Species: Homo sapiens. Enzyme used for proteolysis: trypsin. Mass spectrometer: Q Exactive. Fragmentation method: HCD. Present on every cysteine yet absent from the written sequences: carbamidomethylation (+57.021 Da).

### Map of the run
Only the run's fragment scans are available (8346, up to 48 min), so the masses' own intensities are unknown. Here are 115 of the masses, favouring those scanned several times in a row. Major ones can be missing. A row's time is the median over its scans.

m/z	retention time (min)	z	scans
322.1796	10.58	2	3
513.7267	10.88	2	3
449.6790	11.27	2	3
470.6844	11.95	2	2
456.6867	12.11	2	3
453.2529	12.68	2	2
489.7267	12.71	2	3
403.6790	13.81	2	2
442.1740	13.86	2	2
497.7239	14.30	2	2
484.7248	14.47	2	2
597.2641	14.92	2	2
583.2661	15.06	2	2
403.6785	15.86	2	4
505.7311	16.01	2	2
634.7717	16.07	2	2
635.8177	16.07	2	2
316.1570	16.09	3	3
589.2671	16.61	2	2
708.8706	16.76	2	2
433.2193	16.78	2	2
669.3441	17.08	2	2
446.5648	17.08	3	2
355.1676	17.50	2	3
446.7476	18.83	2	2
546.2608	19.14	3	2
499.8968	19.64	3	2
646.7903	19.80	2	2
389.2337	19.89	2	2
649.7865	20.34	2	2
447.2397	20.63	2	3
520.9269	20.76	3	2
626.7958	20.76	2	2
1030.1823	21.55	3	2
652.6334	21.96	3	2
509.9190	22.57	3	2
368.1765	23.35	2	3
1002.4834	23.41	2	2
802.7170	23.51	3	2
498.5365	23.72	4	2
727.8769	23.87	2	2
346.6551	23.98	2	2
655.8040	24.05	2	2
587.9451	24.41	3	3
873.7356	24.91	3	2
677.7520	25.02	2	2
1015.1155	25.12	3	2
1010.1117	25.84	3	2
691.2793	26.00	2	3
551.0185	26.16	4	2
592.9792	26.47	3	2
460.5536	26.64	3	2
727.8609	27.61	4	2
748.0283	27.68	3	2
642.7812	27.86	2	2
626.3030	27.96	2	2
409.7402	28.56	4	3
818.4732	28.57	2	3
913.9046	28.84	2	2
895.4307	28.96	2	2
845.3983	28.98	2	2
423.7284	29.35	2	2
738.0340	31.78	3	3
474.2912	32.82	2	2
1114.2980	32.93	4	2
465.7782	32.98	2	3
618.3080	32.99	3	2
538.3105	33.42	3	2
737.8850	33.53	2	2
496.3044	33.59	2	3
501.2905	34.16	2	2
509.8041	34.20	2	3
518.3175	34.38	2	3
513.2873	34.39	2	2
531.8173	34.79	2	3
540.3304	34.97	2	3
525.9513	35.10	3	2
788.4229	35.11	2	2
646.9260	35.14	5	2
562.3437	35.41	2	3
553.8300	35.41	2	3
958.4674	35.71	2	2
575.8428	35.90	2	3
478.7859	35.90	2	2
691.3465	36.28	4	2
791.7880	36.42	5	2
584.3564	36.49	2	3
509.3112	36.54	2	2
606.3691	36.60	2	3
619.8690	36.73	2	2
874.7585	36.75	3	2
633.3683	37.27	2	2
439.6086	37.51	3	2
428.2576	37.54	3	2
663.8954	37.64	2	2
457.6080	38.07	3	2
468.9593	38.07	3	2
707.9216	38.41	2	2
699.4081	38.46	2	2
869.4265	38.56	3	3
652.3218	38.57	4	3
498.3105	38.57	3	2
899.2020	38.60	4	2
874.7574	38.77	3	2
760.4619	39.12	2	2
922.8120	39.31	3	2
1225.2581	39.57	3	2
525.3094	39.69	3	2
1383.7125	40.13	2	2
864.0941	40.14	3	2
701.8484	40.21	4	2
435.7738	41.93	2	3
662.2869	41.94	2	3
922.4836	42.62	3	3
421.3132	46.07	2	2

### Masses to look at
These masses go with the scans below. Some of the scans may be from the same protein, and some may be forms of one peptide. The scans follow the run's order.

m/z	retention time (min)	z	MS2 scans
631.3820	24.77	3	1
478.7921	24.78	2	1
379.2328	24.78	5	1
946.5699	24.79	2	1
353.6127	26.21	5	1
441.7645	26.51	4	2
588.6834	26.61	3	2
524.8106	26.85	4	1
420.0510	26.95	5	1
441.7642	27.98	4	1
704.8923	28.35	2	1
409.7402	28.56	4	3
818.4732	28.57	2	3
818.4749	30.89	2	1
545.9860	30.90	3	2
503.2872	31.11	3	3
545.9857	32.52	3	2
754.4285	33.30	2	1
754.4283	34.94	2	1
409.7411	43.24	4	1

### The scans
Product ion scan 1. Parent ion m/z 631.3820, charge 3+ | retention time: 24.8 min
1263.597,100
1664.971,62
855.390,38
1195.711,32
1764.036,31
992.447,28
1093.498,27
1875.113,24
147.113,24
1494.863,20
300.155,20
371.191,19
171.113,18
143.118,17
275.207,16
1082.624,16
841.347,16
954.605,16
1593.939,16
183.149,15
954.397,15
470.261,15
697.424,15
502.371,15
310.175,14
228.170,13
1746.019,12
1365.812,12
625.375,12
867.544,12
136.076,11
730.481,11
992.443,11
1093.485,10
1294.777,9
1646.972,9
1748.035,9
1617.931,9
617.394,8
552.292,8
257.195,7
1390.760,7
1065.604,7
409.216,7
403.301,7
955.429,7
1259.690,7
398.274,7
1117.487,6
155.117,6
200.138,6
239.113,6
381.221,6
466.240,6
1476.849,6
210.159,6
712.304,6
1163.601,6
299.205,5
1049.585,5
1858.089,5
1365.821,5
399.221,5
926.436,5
Peaks accounted for: y1 = 147.113, y2 = 275.207, y3 = 403.301, y4 = 502.371, y5 = 617.394, y6 = 730.481, y7 = 867.544, y9 = 1082.624, y10 = 1195.711, y11 = 1294.777, y12 = 1365.821, y13 = 1494.863, y14 = 1593.939, y15 = 1664.971, y16 = 1764.036, b2 = 228.170, b3 = 299.205, b4 = 398.274, b7 = 697.424, b13 = 1390.760, b15 = 1617.931, b16 = 1746.019, y2-18 = 257.195, y9-17 = 1065.604, y13-18 = 1476.849, y15-18 = 1646.972, b2-18 = 210.159, prec-18^3 = 625.375, int(VA-28) = 143.118, int(VA) = 171.113, int(AVE) = 300.155, int(AVEA) = 371.191, int(VAVE) = 399.221, int(IQSH) = 466.240
Top candidate: KVAVEAVIQSHLDVKKK
Confidence: 99%
Source protein: Partner and localizer of BRCA2 (PALB2, Q86YC2)

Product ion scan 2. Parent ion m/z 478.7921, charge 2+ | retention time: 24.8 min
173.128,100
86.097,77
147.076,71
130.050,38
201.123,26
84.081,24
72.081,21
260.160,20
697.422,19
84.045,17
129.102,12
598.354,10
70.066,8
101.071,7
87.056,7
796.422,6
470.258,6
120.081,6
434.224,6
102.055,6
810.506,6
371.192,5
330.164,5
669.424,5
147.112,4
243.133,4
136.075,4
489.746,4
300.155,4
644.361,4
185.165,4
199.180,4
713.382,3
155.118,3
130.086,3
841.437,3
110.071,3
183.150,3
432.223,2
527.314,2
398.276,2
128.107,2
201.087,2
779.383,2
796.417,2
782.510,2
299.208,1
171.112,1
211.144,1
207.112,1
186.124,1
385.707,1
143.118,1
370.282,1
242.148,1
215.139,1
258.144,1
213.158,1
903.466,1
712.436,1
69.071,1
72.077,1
Against scan 1, the neutral mass is about 935.55 Da lighter. Recurring here: that scan's b3, b4 and b7. Moved by the same mass: scan 1's y10 to 260.160 (y2 here).
Peaks accounted for: y1 = 147.076, y2 = 260.160, b3 = 299.208, b4 = 398.276, b5 = 527.314, b6 = 598.354, b7 = 697.422, b8 = 810.506, y1-17 = 130.050, y2-18 = 242.148, y2-17 = 243.133, b2-17 = 211.144, a4 = 370.282, a7 = 669.424, a8 = 782.510, int(VA-28) = 143.118, int(VA) = 171.112, int(VI-28) = 185.165, int(EA) = 201.087, int(VI) = 213.158, int(AVE) = 300.155, int(AVEA) = 371.192, Imm-V = 72.081, Imm-E-18 = 84.045, Imm-K-17 = 84.081, Imm-L/I = 86.097, Imm-Q = 101.071, Imm-E = 102.055
Top candidate: KVAVEAVIQ
Confidence: 99%
Source protein: Partner and localizer of BRCA2 (PALB2, Q86YC2)

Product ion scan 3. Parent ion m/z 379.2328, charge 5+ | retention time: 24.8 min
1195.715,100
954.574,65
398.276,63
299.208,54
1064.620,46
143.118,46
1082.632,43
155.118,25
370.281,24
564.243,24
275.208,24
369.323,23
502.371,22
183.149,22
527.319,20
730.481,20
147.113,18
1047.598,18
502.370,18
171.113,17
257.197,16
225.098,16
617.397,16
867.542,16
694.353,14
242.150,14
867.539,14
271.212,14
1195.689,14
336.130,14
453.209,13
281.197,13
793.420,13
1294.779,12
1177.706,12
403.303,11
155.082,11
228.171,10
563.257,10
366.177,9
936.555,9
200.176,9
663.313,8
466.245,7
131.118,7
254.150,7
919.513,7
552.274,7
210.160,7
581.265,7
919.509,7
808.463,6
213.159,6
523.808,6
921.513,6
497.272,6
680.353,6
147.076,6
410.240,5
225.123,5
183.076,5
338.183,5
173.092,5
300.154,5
Same neutral mass as scan 1, in a different charge state and at about the same time. Shared peaks include scan 1's y3, y4, y5, y6, y7, y9, y10 and y11.
Peaks accounted for: y1 = 147.113, y2 = 275.208, y3 = 403.303, y4 = 502.371, y5 = 617.397, y6 = 730.481, y7 = 867.542, y8 = 954.574, y9 = 1082.632, y10 = 1195.715, y11 = 1294.779, b2 = 228.171, b3 = 299.208, b4 = 398.276, b5 = 527.319, y2-18 = 257.197, y8-18 = 936.555, y9-18 = 1064.620, y10-18 = 1177.706, b2-18 = 210.160, b3-18 = 281.197, a2 = 200.176, a3 = 271.212, a4 = 370.281, int(VA-28) = 143.118, int(VA) = 171.113, int(VI) = 213.159, int(SH) = 225.098, int(IQ) = 242.150, int(AVE) = 300.154, int(SHL) = 338.183, int(HLD) = 366.177, int(SHLD) = 453.209
Top candidate: KVAVEAVIQSHLDVKKK
Confidence: 99%
Source protein: Partner and localizer of BRCA2 (PALB2, Q86YC2)

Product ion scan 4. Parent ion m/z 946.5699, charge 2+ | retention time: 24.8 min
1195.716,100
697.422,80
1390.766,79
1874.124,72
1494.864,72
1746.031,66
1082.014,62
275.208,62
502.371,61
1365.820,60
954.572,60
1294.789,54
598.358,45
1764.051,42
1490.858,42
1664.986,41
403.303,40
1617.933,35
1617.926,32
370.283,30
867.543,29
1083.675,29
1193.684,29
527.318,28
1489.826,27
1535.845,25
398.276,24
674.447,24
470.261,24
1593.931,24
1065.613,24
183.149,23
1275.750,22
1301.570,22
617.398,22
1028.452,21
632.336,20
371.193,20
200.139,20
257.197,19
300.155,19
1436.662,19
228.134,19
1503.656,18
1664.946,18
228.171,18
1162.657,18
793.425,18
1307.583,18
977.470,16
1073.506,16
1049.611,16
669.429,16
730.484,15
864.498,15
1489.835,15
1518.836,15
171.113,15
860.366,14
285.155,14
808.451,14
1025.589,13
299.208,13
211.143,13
Same neutral mass as scan 1, at another charge and at about the same time. The peaks in common include scan 1's y6, y7, y10, y11, y12, y13, y14 and y16.
Peaks accounted for: y2 = 275.208, y3 = 403.303, y4 = 502.371, y5 = 617.398, y6 = 730.484, y7 = 867.543, y8 = 954.572, y10 = 1195.716, y11 = 1294.789, y12 = 1365.820, y13 = 1494.864, y14 = 1593.931, y16 = 1764.051, b2 = 228.171, b3 = 299.208, b4 = 398.276, b5 = 527.318, b6 = 598.358, b7 = 697.422, b10 = 1025.589, b11 = 1162.657, b12 = 1275.750, b13 = 1390.766, b14 = 1489.835, b15 = 1617.933, b16 = 1746.031, y2-18 = 257.197, y9-17 = 1065.613, b2-17 = 211.143, a4 = 370.283, a7 = 669.429, int(VA) = 171.113, int(AVE) = 300.155, int(AVEA) = 371.193
Top candidate: KVAVEAVIQSHLDVKKK
Confidence: 99%
Source protein: Partner and localizer of BRCA2 (PALB2, Q86YC2)

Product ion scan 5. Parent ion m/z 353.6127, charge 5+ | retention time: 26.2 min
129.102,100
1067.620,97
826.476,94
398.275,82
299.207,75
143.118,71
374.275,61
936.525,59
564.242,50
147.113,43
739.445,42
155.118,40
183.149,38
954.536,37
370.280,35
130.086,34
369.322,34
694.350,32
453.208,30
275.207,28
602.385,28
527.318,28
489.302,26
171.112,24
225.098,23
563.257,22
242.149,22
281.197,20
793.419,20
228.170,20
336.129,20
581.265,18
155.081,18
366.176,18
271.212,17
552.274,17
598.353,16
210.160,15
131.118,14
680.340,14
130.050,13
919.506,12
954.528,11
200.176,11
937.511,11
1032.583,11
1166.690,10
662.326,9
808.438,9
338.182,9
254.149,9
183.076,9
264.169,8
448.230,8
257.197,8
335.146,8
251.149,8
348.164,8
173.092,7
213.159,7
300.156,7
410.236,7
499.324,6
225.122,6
Compared with scan 1, the neutral mass is about 128.10 Da lighter. The peaks in common include scan 1's b2, b3, b4, y1 and y2. Shifted by that mass: that scan's y4 to 374.275 (y3 here), y5 to 489.302 (y4 here), y6 to 602.385 (y5 here), y7 to 739.445 (y6 here), y9 to 954.536 (y8 here).
Peaks accounted for: y1 = 147.113, y2 = 275.207, y3 = 374.275, y4 = 489.302, y5 = 602.385, y6 = 739.445, y7 = 826.476, y8 = 954.536, y9 = 1067.620, y10 = 1166.690, b2 = 228.170, b3 = 299.207, b4 = 398.275, b5 = 527.318, b6 = 598.353, y1-18 = 129.102, y1-17 = 130.086, y2-18 = 257.197, y8-18 = 936.525, y8-17 = 937.511, b2-18 = 210.160, b3-18 = 281.197, a2 = 200.176, a3 = 271.212, a4 = 370.280, a5 = 499.324, int(VA-28) = 143.118, int(VA) = 171.112, int(VI) = 213.159, int(SH) = 225.098, int(IQ) = 242.149, int(HL) = 251.149, int(AVE) = 300.156, int(SHL) = 338.182, int(HLD) = 366.176, int(SHLD) = 453.208
Top candidate: KVAVEAVIQSHLDVKK
Confidence: 99%
Source protein: Partner and localizer of BRCA2 (PALB2, Q86YC2)

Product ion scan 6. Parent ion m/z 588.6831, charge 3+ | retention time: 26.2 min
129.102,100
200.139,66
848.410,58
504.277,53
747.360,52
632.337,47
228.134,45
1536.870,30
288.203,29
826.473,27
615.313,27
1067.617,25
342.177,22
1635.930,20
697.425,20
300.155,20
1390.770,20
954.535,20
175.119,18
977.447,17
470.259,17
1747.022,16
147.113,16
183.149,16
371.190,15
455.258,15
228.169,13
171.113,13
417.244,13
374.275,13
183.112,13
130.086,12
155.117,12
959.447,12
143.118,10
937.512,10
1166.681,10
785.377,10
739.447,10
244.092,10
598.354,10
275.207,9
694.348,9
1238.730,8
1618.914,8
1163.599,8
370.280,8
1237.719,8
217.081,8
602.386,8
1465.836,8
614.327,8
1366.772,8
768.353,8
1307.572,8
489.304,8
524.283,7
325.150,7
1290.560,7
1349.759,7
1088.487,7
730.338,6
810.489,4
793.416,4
Same neutral mass as scan 5, in a different charge state and at about the same time. The peaks in common include that scan's y3, y4, y5, y6, y7, y8, y9 and y10.
Peaks accounted for: y1 = 147.113, y2 = 275.207, y3 = 374.275, y4 = 489.304, y5 = 602.386, y6 = 739.447, y7 = 826.473, y8 = 954.535, y9 = 1067.617, y10 = 1166.681, y11 = 1237.719, y12 = 1366.772, y13 = 1465.836, y14 = 1536.870, y15 = 1635.930, b2 = 228.169, b6 = 598.354, b7 = 697.425, b13 = 1390.770, y1-18 = 129.102, y1-17 = 130.086, y8-17 = 937.512, y12-17 = 1349.759, y15-17 = 1618.914, int(AVE) = 300.155, int(AVEA) = 371.190, y11 13C = 1238.730
Top candidate: KVAVEAVIQSHLDVKK
Confidence: 99%
Source protein: Partner and localizer of BRCA2 (PALB2, Q86YC2)
Probably co-isolated: NLNLSNEETDQSEIR (3+), giving y1 = 175.119, b2 = 228.134, y2 = 288.203, b3 = 342.177, y3 = 417.244, b4 = 455.258, y4 = 504.277, y5 = 632.337, y6 = 747.360, b7 = 785.377, y7 = 848.410, y8 = 977.447, y11 = 1307.572

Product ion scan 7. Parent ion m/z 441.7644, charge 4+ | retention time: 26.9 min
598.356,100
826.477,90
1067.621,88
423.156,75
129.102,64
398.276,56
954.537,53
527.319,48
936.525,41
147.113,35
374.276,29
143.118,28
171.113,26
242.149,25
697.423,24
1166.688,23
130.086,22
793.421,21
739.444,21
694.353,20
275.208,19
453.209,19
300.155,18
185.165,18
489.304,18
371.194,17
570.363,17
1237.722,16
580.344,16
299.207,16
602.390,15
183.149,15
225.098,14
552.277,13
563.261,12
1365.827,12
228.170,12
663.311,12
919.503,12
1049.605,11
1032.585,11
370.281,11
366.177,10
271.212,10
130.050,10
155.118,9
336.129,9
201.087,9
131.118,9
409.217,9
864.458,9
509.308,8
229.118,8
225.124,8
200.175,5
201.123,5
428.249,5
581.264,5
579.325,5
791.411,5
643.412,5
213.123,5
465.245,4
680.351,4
Same neutral mass as scan 6, in a different charge state. The peaks in common include that scan's y4, y5, y6, y7, y8, y9, y10 and y11.
Peaks accounted for: y1 = 147.113, y2 = 275.208, y3 = 374.276, y4 = 489.304, y5 = 602.390, y6 = 739.444, y7 = 826.477, y8 = 954.537, y9 = 1067.621, y10 = 1166.688, y11 = 1237.722, b2 = 228.170, b3 = 299.207, b4 = 398.276, b5 = 527.319, b6 = 598.356, b7 = 697.423, y1-18 = 129.102, y1-17 = 130.086, y8-18 = 936.525, y9-18 = 1049.605, b5-18 = 509.308, b6-18 = 580.344, a2 = 200.175, a3 = 271.212, a4 = 370.281, a6 = 570.363, int(VA-28) = 143.118, int(VA) = 171.113, int(EA) = 201.087, int(VE-28) = 201.123, int(SH) = 225.098, int(VE) = 229.118, int(IQ) = 242.149, int(AVE) = 300.155, int(HLD) = 366.177, int(AVEA) = 371.194, int(VIQS) = 428.249, int(SHLD) = 453.209, int(HLDV) = 465.245
Top candidate: KVAVEAVIQSHLDVKK
Confidence: 99%
Source protein: Partner and localizer of BRCA2 (PALB2, Q86YC2)

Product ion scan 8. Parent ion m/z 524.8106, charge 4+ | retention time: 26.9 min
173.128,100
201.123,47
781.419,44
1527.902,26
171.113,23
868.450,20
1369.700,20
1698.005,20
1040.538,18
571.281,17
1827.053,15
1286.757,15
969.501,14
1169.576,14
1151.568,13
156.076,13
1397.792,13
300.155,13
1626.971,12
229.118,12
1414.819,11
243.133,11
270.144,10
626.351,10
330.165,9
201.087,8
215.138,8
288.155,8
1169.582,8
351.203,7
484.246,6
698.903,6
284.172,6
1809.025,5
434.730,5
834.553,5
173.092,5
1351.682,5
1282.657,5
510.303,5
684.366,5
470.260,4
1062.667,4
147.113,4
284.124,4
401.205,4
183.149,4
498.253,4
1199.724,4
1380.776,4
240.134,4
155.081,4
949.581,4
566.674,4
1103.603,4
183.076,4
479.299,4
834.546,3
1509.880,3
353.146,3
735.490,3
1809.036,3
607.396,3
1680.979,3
Peaks accounted for: y1 = 147.113, y3 = 351.203, y4 = 479.299, y5 = 607.396, y6 = 735.490, y7 = 834.553, y8 = 949.581, y9 = 1062.667, y10 = 1199.724, y11 = 1286.757, y12 = 1414.819, y13 = 1527.902, y14 = 1626.971, y15 = 1698.005, y15^3 = 566.674, y16 = 1827.053, b2 = 171.113, b5 = 470.260, y12-17 = 1397.792, y12-18^2 = 698.903, y13-18 = 1509.880, y15-17 = 1680.979, y16-18 = 1809.036, int(AVE) = 300.155
Top candidate: VAVEAVIQSHLDVKKKGFK
Confidence: 99%
Source protein: Partner and localizer of BRCA2 (PALB2, Q86YC2)

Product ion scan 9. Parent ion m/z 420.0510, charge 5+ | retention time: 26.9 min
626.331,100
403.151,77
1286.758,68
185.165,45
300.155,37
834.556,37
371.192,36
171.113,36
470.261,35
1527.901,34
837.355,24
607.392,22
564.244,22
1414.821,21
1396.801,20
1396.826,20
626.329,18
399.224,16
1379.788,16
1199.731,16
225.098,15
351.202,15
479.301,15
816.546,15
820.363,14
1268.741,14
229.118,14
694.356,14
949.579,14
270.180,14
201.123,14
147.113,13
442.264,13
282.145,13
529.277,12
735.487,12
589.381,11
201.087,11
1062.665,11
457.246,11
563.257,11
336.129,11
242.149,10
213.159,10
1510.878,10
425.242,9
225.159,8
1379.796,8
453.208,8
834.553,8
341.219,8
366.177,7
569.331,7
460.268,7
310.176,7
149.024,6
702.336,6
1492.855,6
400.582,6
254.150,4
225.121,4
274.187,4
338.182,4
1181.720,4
The same neutral mass as scan 8, in a different charge state and at about the same time. Shared peaks include scan 8's y6, y7, y8, y9, y10, y11, y12 and y13.
Peaks accounted for: y1 = 147.113, y3 = 351.202, y4 = 479.301, y5 = 607.392, y6 = 735.487, y7 = 834.556, y8 = 949.579, y9 = 1062.665, y10 = 1199.731, y10^3 = 400.582, y11 = 1286.758, y12 = 1414.821, y13 = 1527.901, b2 = 171.113, b3 = 270.180, b4 = 399.224, b5 = 470.261, b6 = 569.331, y10-18 = 1181.720, y11-18 = 1268.741, y12-18 = 1396.801, y13-17 = 1510.878, a5 = 442.264, int(AVE-18) = 282.145, int(AVE) = 300.155, int(SHL) = 338.182, int(VIQ) = 341.219, int(HLD) = 366.177, int(AVEA) = 371.192, int(SHLD) = 453.208
Top candidate: VAVEAVIQSHLDVKKKGFK
Confidence: 99%
Source protein: Partner and localizer of BRCA2 (PALB2, Q86YC2)

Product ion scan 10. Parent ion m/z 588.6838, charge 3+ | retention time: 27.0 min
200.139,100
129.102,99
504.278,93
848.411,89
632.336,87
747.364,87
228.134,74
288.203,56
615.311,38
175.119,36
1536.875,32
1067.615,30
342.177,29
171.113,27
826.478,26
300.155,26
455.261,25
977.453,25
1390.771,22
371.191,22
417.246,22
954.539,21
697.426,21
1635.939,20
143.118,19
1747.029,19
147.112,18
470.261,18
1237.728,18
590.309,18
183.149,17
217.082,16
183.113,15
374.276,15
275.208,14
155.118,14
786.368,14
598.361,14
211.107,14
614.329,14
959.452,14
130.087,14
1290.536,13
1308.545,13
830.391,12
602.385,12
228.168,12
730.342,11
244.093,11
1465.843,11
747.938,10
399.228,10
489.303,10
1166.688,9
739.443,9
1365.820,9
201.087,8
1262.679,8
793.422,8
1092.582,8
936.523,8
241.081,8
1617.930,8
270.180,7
Same neutral mass as scan 7, in a different charge state and at about the same time. Recurring here: that scan's y4, y5, y6, y7, y8, y9, y10 and y11.
Peaks accounted for: y1 = 147.112, y2 = 275.208, y3 = 374.276, y4 = 489.303, y5 = 602.385, y6 = 739.443, y7 = 826.478, y8 = 954.539, y9 = 1067.615, y10 = 1166.688, y11 = 1237.728, y13 = 1465.843, y14 = 1536.875, y15 = 1635.939, b2 = 228.168, b6 = 598.361, b7 = 697.426, b13 = 1390.771, b15 = 1617.930, y1-18 = 129.102, y1-17 = 130.087, y8-18 = 936.523, int(VAV) = 270.180, int(AVE) = 300.155, int(AVEA) = 371.191
Top candidate: KVAVEAVIQSHLDVKK
Confidence: 99%
Source protein: Partner and localizer of BRCA2 (PALB2, Q86YC2)

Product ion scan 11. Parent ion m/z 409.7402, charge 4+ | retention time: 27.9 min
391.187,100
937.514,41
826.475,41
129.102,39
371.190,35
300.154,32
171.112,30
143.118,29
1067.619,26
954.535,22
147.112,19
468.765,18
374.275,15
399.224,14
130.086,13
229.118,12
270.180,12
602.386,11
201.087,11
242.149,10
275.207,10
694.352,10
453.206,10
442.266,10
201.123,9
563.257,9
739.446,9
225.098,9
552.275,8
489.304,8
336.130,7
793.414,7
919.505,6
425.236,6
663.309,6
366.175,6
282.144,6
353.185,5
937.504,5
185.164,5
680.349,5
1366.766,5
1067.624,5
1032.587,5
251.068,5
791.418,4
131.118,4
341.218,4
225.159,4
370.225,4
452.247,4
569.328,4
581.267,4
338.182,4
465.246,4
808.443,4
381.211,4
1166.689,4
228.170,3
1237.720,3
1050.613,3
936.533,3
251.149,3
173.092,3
Compared with scan 5, this peptide measures about 128.10 Da lighter. Recurring here: scan 5's y3, y4, y5, y6, y7, y8, y9 and y10. Moved by the same mass: that scan's b3 to 171.112 (b2 here), b4 to 270.180 (b3 here), b5 to 399.224 (b4 here).
Peaks accounted for: y1 = 147.112, y2 = 275.207, y3 = 374.275, y4 = 489.304, y5 = 602.386, y6 = 739.446, y6^2 = 370.225, y7 = 826.475, y8 = 954.535, y9 = 1067.619, y10 = 1166.689, y11 = 1237.720, y12 = 1366.766, b2 = 171.112, b3 = 270.180, b4 = 399.224, b6 = 569.328, y1-18 = 129.102, y1-17 = 130.086, y8-17 = 937.514, y8-18^2 = 468.765, b4-18 = 381.211, b5-18 = 452.247, a2 = 143.118, int(EA-28) = 173.092, int(EA) = 201.087, int(VE-28) = 201.123, int(SH) = 225.098, int(VK) = 228.170, int(VE) = 229.118, int(IQ) = 242.149, int(HL) = 251.149, int(AVE-18) = 282.144, int(AVE) = 300.154, int(SHL) = 338.182, int(VIQ) = 341.218, int(HLD) = 366.175, int(AVEA) = 371.190, int(SHLD) = 453.206, int(HLDV) = 465.246
Top candidate: VAVEAVIQSHLDVKK
Confidence: 99%
Source protein: Partner and localizer of BRCA2 (PALB2, Q86YC2)

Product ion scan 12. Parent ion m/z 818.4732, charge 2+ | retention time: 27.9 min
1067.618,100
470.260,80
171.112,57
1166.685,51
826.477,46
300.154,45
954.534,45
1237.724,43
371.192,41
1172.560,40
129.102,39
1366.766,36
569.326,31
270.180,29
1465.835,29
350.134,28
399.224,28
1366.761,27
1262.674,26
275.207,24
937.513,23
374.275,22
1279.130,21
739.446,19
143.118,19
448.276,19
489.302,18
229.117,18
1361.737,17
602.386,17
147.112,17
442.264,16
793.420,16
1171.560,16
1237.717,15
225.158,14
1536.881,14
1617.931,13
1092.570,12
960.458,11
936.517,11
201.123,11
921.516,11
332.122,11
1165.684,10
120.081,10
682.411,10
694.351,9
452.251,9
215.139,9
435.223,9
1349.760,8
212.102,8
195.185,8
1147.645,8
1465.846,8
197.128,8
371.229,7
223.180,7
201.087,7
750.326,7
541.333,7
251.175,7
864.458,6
Same neutral mass as scan 11, in a different charge state and at about the same time. Shared peaks include that scan's y5, y6, y7, y8, y9, y10, y11 and y12.
Peaks accounted for: y1 = 147.112, y2 = 275.207, y3 = 374.275, y4 = 489.302, y5 = 602.386, y6 = 739.446, y7 = 826.477, y8 = 954.534, y9 = 1067.618, y10 = 1166.685, y11 = 1237.724, y12 = 1366.766, y13 = 1465.835, y14 = 1536.881, b2 = 171.112, b3 = 270.180, b4 = 399.224, b5 = 470.260, b6 = 569.326, b7 = 682.411, b11 = 1147.645, b12 = 1262.674, b13 = 1361.737, y1-18 = 129.102, y8-18 = 936.517, y8-17 = 937.513, b5-18 = 452.251, a2 = 143.118, a4 = 371.229, a5 = 442.264, a6 = 541.333, int(EA) = 201.087, int(VE-28) = 201.123, int(VE) = 229.117, int(AVE) = 300.154, int(AVEA) = 371.192
Top candidate: VAVEAVIQSHLDVKK
Confidence: 99%
Source protein: Partner and localizer of BRCA2 (PALB2, Q86YC2)

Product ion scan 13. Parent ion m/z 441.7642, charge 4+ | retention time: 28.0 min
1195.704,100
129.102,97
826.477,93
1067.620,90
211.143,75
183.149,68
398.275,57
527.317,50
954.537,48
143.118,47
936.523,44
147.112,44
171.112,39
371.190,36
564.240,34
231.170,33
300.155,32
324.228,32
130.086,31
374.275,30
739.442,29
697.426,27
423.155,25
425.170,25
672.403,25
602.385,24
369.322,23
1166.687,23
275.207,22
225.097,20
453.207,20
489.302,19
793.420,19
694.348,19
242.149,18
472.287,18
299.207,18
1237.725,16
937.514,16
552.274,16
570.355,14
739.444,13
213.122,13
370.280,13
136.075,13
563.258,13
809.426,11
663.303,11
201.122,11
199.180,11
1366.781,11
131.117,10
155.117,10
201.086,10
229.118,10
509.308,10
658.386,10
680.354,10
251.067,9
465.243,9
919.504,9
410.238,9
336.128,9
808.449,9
Same neutral mass as scan 6, at another charge, but 2 min later. Shared peaks include that scan's y4, y5, y6, y7, y8, y9, y10 and y11.
Peaks accounted for: y1 = 147.112, y2 = 275.207, y3 = 374.275, y4 = 489.302, y5 = 602.385, y6 = 739.444, y7 = 826.477, y8 = 954.537, y9 = 1067.620, y10 = 1166.687, y11 = 1237.725, b3 = 299.207, b4 = 398.275, b5 = 527.317, b7 = 697.426, y1-18 = 129.102, y1-17 = 130.086, y8-18 = 936.523, y8-17 = 937.514, b2-17 = 211.143, b5-18 = 509.308, a4 = 370.280, int(VA-28) = 143.118, int(VA) = 171.112, int(EA) = 201.086, int(VE-28) = 201.122, int(SH) = 225.097, int(VE) = 229.118, int(IQ) = 242.149, int(AVE) = 300.155, int(AVEA) = 371.190, int(SHLD) = 453.207, int(HLDV) = 465.243
Top candidate: KVAVEAVIQSHLDVKK
Confidence: 99%
Source protein: Partner and localizer of BRCA2 (PALB2, Q86YC2)

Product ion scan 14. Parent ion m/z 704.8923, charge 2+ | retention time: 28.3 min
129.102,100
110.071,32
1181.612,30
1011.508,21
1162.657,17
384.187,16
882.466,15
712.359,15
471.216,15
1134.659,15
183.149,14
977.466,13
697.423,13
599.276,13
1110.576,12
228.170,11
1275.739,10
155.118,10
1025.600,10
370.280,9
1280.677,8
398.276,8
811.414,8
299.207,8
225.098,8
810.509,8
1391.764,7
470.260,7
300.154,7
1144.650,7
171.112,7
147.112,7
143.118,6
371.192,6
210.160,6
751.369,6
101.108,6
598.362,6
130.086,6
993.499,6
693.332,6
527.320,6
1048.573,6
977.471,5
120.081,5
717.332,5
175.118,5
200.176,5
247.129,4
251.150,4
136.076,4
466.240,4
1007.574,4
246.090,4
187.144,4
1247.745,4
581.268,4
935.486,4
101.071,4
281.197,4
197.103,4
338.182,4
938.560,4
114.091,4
Relative to scan 5, this peptide measures about 355.26 Da lighter. The peaks in common include scan 5's b2, b3, b4 and b5. Shifted by that mass: scan 5's y5 to 247.129 (y2 here), y6 to 384.187 (y3 here), y7 to 471.216 (y4 here), y8 to 599.276 (y5 here), y9 to 712.359 (y6 here).
Peaks accounted for: y2 = 247.129, y3 = 384.187, y4 = 471.216, y5 = 599.276, y6 = 712.359, y8 = 882.466, y9 = 1011.508, y10 = 1110.576, y11 = 1181.612, y12 = 1280.677, b2 = 228.170, b3 = 299.207, b4 = 398.276, b5 = 527.320, b7 = 697.423, b8 = 810.509, b9 = 938.560, b10 = 1025.600, b11 = 1162.657, b12 = 1275.739, y5-18 = 581.268, y9-18 = 993.499, b2-18 = 210.160, b3-18 = 281.197, b11-18 = 1144.650, a1 = 101.108, a2 = 200.176, a4 = 370.280, a11 = 1134.659, a12 = 1247.745, int(VA-28) = 143.118, int(VA) = 171.112, int(SH-28) = 197.103, int(SH) = 225.098, int(HL) = 251.150, int(AVE) = 300.154, int(SHL) = 338.182, int(AVEA) = 371.192, int(IQSH) = 466.240, Imm-Q = 101.071, Imm-H = 110.071
Top candidate: KVAVEAVIQSHLD
Confidence: 99%
Source protein: Partner and localizer of BRCA2 (PALB2, Q86YC2)

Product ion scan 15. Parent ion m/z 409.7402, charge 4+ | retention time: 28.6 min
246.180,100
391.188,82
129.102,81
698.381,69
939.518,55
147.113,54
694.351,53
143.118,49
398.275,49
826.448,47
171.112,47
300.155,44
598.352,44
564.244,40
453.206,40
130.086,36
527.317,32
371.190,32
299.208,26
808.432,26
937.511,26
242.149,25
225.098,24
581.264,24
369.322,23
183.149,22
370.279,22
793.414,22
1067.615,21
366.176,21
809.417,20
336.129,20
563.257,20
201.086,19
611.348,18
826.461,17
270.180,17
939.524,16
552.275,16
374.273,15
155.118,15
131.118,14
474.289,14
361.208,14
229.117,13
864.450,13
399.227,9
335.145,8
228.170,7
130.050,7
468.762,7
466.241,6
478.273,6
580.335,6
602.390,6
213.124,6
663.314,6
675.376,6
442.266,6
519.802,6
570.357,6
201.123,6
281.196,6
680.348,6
Compared with scan 5, the neutral mass is about 128.10 Da lighter. The peaks in common include that scan's b2, b3, b4, b5, b6 and y1. Moved by the same mass: that scan's y3 to 246.180 (y2 here), y4 to 361.208 (y3 here), y5 to 474.289 (y4 here), y6 to 611.348 (y5 here), y7 to 698.381 (y6 here).
Peaks accounted for: y1 = 147.113, y2 = 246.180, y3 = 361.208, y4 = 474.289, y5 = 611.348, y6 = 698.381, y7 = 826.448, y8 = 939.524, y9^2 = 519.802, b2 = 228.170, b3 = 299.208, b4 = 398.275, b5 = 527.317, b6 = 598.352, y1-18 = 129.102, y1-17 = 130.086, y7-18 = 808.432, y7-17 = 809.417, b3-18 = 281.196, b6-18 = 580.335, a4 = 370.279, a6 = 570.357, int(VAV) = 270.180, int(AVE) = 300.155, int(HLD) = 366.176, int(AVEA) = 371.190, int(SHLD) = 453.206, int(IQSH) = 466.241
Top candidate: KVAVEAVIQSHLDVK
Confidence: 99%
Source protein: Partner and localizer of BRCA2 (PALB2, Q86YC2)

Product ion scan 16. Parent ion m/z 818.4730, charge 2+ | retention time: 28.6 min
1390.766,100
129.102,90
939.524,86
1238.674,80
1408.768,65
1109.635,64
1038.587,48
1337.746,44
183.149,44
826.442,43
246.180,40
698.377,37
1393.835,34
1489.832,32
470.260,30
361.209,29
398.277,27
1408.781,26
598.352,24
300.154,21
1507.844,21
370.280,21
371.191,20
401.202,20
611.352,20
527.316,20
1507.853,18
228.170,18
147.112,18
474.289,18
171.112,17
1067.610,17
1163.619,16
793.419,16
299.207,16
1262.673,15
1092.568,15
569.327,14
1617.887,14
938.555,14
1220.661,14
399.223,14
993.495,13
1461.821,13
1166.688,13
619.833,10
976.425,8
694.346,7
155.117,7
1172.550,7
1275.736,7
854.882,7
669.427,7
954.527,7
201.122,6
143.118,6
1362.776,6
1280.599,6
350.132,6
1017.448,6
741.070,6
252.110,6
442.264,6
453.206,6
The same neutral mass as scan 15, in a different charge state and at about the same time. Shared peaks include that scan's y1, y2, y3, y4, y5, y6, y7 and y8.
Peaks accounted for: y1 = 147.112, y2 = 246.180, y3 = 361.209, y4 = 474.289, y5 = 611.352, y6 = 698.377, y7 = 826.442, y8 = 939.524, y8^2 = 470.260, y9 = 1038.587, y10 = 1109.635, y11 = 1238.674, y11^2 = 619.833, y12 = 1337.746, y13 = 1408.781, y14 = 1507.844, b2 = 228.170, b3 = 299.207, b4 = 398.277, b5 = 527.316, b6 = 598.352, b9 = 938.555, b12 = 1275.736, b13 = 1390.766, b14 = 1489.832, y1-18 = 129.102, y11-18 = 1220.661, a4 = 370.280, a13 = 1362.776, int(VA-28) = 143.118, int(VA) = 171.112, int(AVE) = 300.154, int(AVEA) = 371.191, int(VAVE) = 399.223, int(SHLD) = 453.206
Top candidate: KVAVEAVIQSHLDVK
Confidence: 99%
Source protein: Partner and localizer of BRCA2 (PALB2, Q86YC2)

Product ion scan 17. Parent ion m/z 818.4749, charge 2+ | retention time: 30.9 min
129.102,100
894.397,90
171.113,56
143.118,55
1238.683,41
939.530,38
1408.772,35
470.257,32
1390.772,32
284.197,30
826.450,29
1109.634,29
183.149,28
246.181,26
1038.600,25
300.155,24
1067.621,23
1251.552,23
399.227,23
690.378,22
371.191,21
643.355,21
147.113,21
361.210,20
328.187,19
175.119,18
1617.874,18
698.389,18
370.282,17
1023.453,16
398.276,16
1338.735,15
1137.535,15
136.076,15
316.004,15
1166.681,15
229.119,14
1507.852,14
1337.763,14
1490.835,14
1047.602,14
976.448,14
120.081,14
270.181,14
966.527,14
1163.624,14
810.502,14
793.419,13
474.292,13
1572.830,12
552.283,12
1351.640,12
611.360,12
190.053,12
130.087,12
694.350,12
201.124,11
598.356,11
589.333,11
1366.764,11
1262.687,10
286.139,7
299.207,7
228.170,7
Same neutral mass as scan 15, in a different charge state, but 2 min later. Recurring here: that scan's y1, y2, y3, y4, y5, y6, y7 and y8.
Peaks accounted for: y1 = 147.113, y2 = 246.181, y3 = 361.210, y4 = 474.292, y5 = 611.360, y6 = 698.389, y7 = 826.450, y8 = 939.530, y9 = 1038.600, y10 = 1109.634, y11 = 1238.683, y12 = 1337.763, y13 = 1408.772, y14 = 1507.852, b2 = 228.170, b3 = 299.207, b4 = 398.276, b6 = 598.356, b8 = 810.502, b13 = 1390.772, y1-18 = 129.102, y1-17 = 130.087, y14-17 = 1490.835, a4 = 370.282, int(VAV) = 270.181, int(AVI) = 284.197, int(AVE) = 300.155, int(LDV) = 328.187, int(AVEA) = 371.191, int(VAVE) = 399.227
Top candidate: KVAVEAVIQSHLDVK
Confidence: 99%
Source protein: Partner and localizer of BRCA2 (PALB2, Q86YC2)

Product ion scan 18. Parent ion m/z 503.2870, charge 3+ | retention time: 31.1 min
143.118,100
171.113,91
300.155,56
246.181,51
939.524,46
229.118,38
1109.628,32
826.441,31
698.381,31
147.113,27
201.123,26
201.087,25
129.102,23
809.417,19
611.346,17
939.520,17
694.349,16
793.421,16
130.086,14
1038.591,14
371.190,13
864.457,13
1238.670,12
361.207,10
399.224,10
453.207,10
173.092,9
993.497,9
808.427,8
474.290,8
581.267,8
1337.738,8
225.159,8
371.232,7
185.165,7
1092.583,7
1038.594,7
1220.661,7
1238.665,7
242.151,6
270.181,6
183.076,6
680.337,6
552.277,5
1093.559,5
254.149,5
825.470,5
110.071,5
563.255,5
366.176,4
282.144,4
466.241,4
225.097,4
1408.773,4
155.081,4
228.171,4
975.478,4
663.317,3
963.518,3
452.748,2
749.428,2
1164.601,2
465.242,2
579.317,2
Compared with scan 16, this peptide measures about 128.09 Da lighter. Recurring here: that scan's y6, y7, y8, y9, y10, y11, y12 and y13. Shifted by that mass: that scan's b3 to 171.113 (b2 here), b4 to 270.181 (b3 here), b5 to 399.224 (b4 here).
Peaks accounted for: y1 = 147.113, y2 = 246.181, y3 = 361.207, y4 = 474.290, y5 = 611.346, y6 = 698.381, y7 = 826.441, y8 = 939.524, y9 = 1038.594, y10 = 1109.628, y11 = 1238.670, y12 = 1337.738, y13 = 1408.773, b2 = 171.113, b3 = 270.181, b4 = 399.224, y1-18 = 129.102, y1-17 = 130.086, y2-18 = 228.171, y7-18 = 808.427, y7-17 = 809.417, y11-18 = 1220.661, a2 = 143.118, int(EA-28) = 173.092, int(EA-18) = 183.076, int(EA) = 201.087, int(VE-28) = 201.123, int(SH) = 225.097, int(VE) = 229.118, int(IQ) = 242.151, int(AVE-18) = 282.144, int(AVE) = 300.155, int(HLD) = 366.176, int(AVEA) = 371.190, int(SHLD) = 453.207, int(HLDV) = 465.242, int(IQSH) = 466.241, Imm-H = 110.071
Top candidate: VAVEAVIQSHLDVK
Confidence: 99%
Source protein: Partner and localizer of BRCA2 (PALB2, Q86YC2)

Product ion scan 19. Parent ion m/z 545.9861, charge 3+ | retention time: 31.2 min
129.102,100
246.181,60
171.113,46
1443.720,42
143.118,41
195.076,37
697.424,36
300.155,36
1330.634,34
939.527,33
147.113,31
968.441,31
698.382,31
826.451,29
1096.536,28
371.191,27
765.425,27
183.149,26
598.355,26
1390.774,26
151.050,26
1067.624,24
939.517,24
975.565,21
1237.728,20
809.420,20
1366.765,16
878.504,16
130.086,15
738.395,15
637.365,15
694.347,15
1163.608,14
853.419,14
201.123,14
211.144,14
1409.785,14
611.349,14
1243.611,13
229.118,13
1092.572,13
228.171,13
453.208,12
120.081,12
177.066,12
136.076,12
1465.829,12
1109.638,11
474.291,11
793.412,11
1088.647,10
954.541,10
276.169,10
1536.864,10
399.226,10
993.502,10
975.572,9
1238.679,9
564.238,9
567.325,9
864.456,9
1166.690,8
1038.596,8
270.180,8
Same neutral mass as scan 17, at another charge and at about the same time. The peaks in common include scan 17's y4, y5, y6, y7, y8, y9, y10 and y11.
Peaks accounted for: y1 = 147.113, y2 = 246.181, y4 = 474.291, y5 = 611.349, y6 = 698.382, y7 = 826.451, y8 = 939.527, y9 = 1038.596, y10 = 1109.638, y11 = 1238.679, b2 = 228.171, b6 = 598.355, b7 = 697.424, b13 = 1390.774, y1-18 = 129.102, y1-17 = 130.086, y7-17 = 809.420, b2-17 = 211.144, int(VAV) = 270.180, int(AVE) = 300.155, int(AVEA) = 371.191, int(VAVE) = 399.226, int(SHLD) = 453.208
Top candidate: KVAVEAVIQSHLDVK
Confidence: 99%
Source protein: Partner and localizer of BRCA2 (PALB2, Q86YC2)

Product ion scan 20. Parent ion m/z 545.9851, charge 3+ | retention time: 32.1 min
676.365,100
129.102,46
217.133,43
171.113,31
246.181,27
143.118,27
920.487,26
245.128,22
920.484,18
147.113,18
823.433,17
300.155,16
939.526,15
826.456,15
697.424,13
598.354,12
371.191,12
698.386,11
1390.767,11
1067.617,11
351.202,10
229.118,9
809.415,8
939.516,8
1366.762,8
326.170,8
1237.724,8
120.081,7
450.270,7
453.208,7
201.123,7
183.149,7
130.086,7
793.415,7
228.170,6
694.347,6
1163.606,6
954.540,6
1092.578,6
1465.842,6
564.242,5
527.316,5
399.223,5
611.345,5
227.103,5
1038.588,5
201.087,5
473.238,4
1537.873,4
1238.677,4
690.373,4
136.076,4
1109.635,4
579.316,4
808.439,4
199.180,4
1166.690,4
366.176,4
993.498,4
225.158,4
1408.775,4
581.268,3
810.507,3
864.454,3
The same neutral mass as scan 15, at another charge, but 4 min later. Recurring here: scan 15's b2, b5, b6, y1, y2, y5, y6 and y8.
Peaks accounted for: y1 = 147.113, y2 = 246.181, y5 = 611.345, y6 = 698.386, y8 = 939.526, y9 = 1038.588, y10 = 1109.635, y11 = 1238.677, y13 = 1408.775, b2 = 228.170, b5 = 527.316, b6 = 598.354, b7 = 697.424, b8 = 810.507, b13 = 1390.767, y1-18 = 129.102, y1-17 = 130.086, y7-18 = 808.439, y7-17 = 809.415, int(AVE) = 300.155, int(HLD) = 366.176, int(AVEA) = 371.191, int(VAVE) = 399.223, int(SHLD) = 453.208
Top candidate: KVAVEAVIQSHLDVK
Confidence: 99%
Source protein: Partner and localizer of BRCA2 (PALB2, Q86YC2)

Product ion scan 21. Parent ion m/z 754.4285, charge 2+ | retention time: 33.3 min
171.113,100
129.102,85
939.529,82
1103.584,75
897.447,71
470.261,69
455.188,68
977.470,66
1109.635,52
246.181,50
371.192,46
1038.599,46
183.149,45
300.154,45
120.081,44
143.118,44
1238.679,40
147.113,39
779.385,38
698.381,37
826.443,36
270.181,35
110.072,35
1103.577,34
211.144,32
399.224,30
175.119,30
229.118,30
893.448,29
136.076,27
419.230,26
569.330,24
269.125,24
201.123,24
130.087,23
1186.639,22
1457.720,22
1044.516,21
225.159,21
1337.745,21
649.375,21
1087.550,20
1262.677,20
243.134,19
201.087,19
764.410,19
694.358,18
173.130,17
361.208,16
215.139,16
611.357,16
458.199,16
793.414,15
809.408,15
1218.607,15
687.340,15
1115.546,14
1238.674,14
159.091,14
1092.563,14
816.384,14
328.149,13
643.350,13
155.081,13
The same neutral mass as scan 18, at another charge, but 2 min later. Recurring here: scan 18's y5, y6, y7, y8, y9, y10, y11 and y12.
Peaks accounted for: y1 = 147.113, y2 = 246.181, y3 = 361.208, y5 = 611.357, y6 = 698.381, y7 = 826.443, y8 = 939.529, y9 = 1038.599, y10 = 1109.635, y11 = 1238.674, y12 = 1337.745, b2 = 171.113, b3 = 270.181, b4 = 399.224, b5 = 470.261, b6 = 569.330, b12 = 1262.677, y1-18 = 129.102, y1-17 = 130.087, a2 = 143.118, int(AVE) = 300.154, int(AVEA) = 371.192, Imm-H = 110.072
Top candidate: VAVEAVIQSHLDVK
Confidence: 99%
Source protein: Partner and localizer of BRCA2 (PALB2, Q86YC2)

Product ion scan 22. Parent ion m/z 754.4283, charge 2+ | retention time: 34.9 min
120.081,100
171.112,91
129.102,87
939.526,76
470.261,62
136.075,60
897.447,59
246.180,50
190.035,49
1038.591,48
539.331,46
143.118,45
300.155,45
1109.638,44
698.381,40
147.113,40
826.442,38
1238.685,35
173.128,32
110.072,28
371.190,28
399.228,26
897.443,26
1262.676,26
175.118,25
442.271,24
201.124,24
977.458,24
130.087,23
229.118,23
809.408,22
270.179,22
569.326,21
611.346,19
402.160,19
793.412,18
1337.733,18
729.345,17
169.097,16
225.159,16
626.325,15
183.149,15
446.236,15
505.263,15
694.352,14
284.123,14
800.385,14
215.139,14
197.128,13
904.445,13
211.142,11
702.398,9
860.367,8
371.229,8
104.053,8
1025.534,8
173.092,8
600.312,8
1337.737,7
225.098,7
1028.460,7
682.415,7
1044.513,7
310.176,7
The same precursor as scan 21, but 2 min later. Recurring here: that scan's y5, y6, y7, y8, y9, y10, y11 and y12.
Peaks accounted for: y1 = 147.113, y2 = 246.180, y5 = 611.346, y6 = 698.381, y7 = 826.442, y8 = 939.526, y9 = 1038.591, y10 = 1109.638, y11 = 1238.685, y12 = 1337.737, b2 = 171.112, b3 = 270.179, b4 = 399.228, b5 = 470.261, b6 = 569.326, b7 = 682.415, b12 = 1262.676, y1-18 = 129.102, y1-17 = 130.087, y7-17 = 809.408, a2 = 143.118, a4 = 371.229, int(VE-28) = 201.124, int(SH) = 225.098, int(VE) = 229.118, int(AVE) = 300.155, int(AVEA) = 371.190, Imm-H = 110.072
Top candidate: VAVEAVIQSHLDVK
Confidence: 99%
Source protein: Partner and localizer of BRCA2 (PALB2, Q86YC2)

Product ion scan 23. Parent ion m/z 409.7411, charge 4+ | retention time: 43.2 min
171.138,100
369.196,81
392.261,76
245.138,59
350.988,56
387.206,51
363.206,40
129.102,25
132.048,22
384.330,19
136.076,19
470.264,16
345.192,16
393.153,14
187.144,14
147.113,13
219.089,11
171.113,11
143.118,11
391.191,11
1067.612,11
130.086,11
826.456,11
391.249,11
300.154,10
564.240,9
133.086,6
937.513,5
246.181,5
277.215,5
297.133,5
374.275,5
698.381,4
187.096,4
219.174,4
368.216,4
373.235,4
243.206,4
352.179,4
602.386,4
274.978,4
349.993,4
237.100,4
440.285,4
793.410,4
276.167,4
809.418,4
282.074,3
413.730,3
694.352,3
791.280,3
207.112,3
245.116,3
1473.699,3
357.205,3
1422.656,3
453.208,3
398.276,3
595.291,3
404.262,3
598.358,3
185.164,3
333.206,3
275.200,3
Same neutral mass as scan 12, in a different charge state, but 15 min later. Shared peaks include that scan's b2, b5, y1, y3, y5 and y9.
Peaks accounted for: y1 = 147.113, y3 = 374.275, y5 = 602.386, y7^3 = 276.167, y9 = 1067.612, b2 = 171.113, b5 = 470.264, y1-18 = 129.102, y1-17 = 130.086, y8-17 = 937.513, a2 = 143.118
Top candidate: VAVEAVIQSHLDVKK
Confidence: 80%
Close rivals: KVAVEAVIQSHLDVK, 5%
Another sequence also explains some of the peaks.
Source protein: Partner and localizer of BRCA2 (PALB2, Q86YC2), if the peptide is right

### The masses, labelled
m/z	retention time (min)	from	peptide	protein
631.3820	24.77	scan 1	KVAVEAVIQSHLDVKKK	PALB2
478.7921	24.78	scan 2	KVAVEAVIQ	PALB2
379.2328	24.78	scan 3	KVAVEAVIQSHLDVKKK	PALB2
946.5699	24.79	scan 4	KVAVEAVIQSHLDVKKK	PALB2
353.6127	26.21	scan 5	KVAVEAVIQSHLDVKK	PALB2
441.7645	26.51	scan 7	KVAVEAVIQSHLDVKK	PALB2
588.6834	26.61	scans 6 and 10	KVAVEAVIQSHLDVKK	PALB2
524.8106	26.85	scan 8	VAVEAVIQSHLDVKKKGFK	PALB2
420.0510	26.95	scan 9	VAVEAVIQSHLDVKKKGFK	PALB2
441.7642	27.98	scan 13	KVAVEAVIQSHLDVKK	PALB2
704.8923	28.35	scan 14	KVAVEAVIQSHLD	PALB2
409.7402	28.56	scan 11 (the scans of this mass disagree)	VAVEAVIQSHLDVKK	PALB2
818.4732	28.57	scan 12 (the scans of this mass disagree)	VAVEAVIQSHLDVKK	PALB2
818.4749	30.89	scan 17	KVAVEAVIQSHLDVK	PALB2
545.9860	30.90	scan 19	KVAVEAVIQSHLDVK	PALB2
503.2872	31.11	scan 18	VAVEAVIQSHLDVK	PALB2
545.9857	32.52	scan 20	KVAVEAVIQSHLDVK	PALB2
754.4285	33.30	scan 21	VAVEAVIQSHLDVK	PALB2
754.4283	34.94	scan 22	VAVEAVIQSHLDVK	PALB2
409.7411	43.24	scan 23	VAVEAVIQSHLDVKK (uncertain)	PALB2, if the peptide is right

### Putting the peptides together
- Scans 1, 2, 3, 4, 5, 6, 7, 8, 9, 10, 11, 12, 13, 14, 15, 16, 17, 18, 19, 20, 21 and 22: 8 peptides of Partner and localizer of BRCA2 (PALB2, Q86YC2). These scans cover residues 422-441 of its 1186 residues. Scan 23 may belong here too.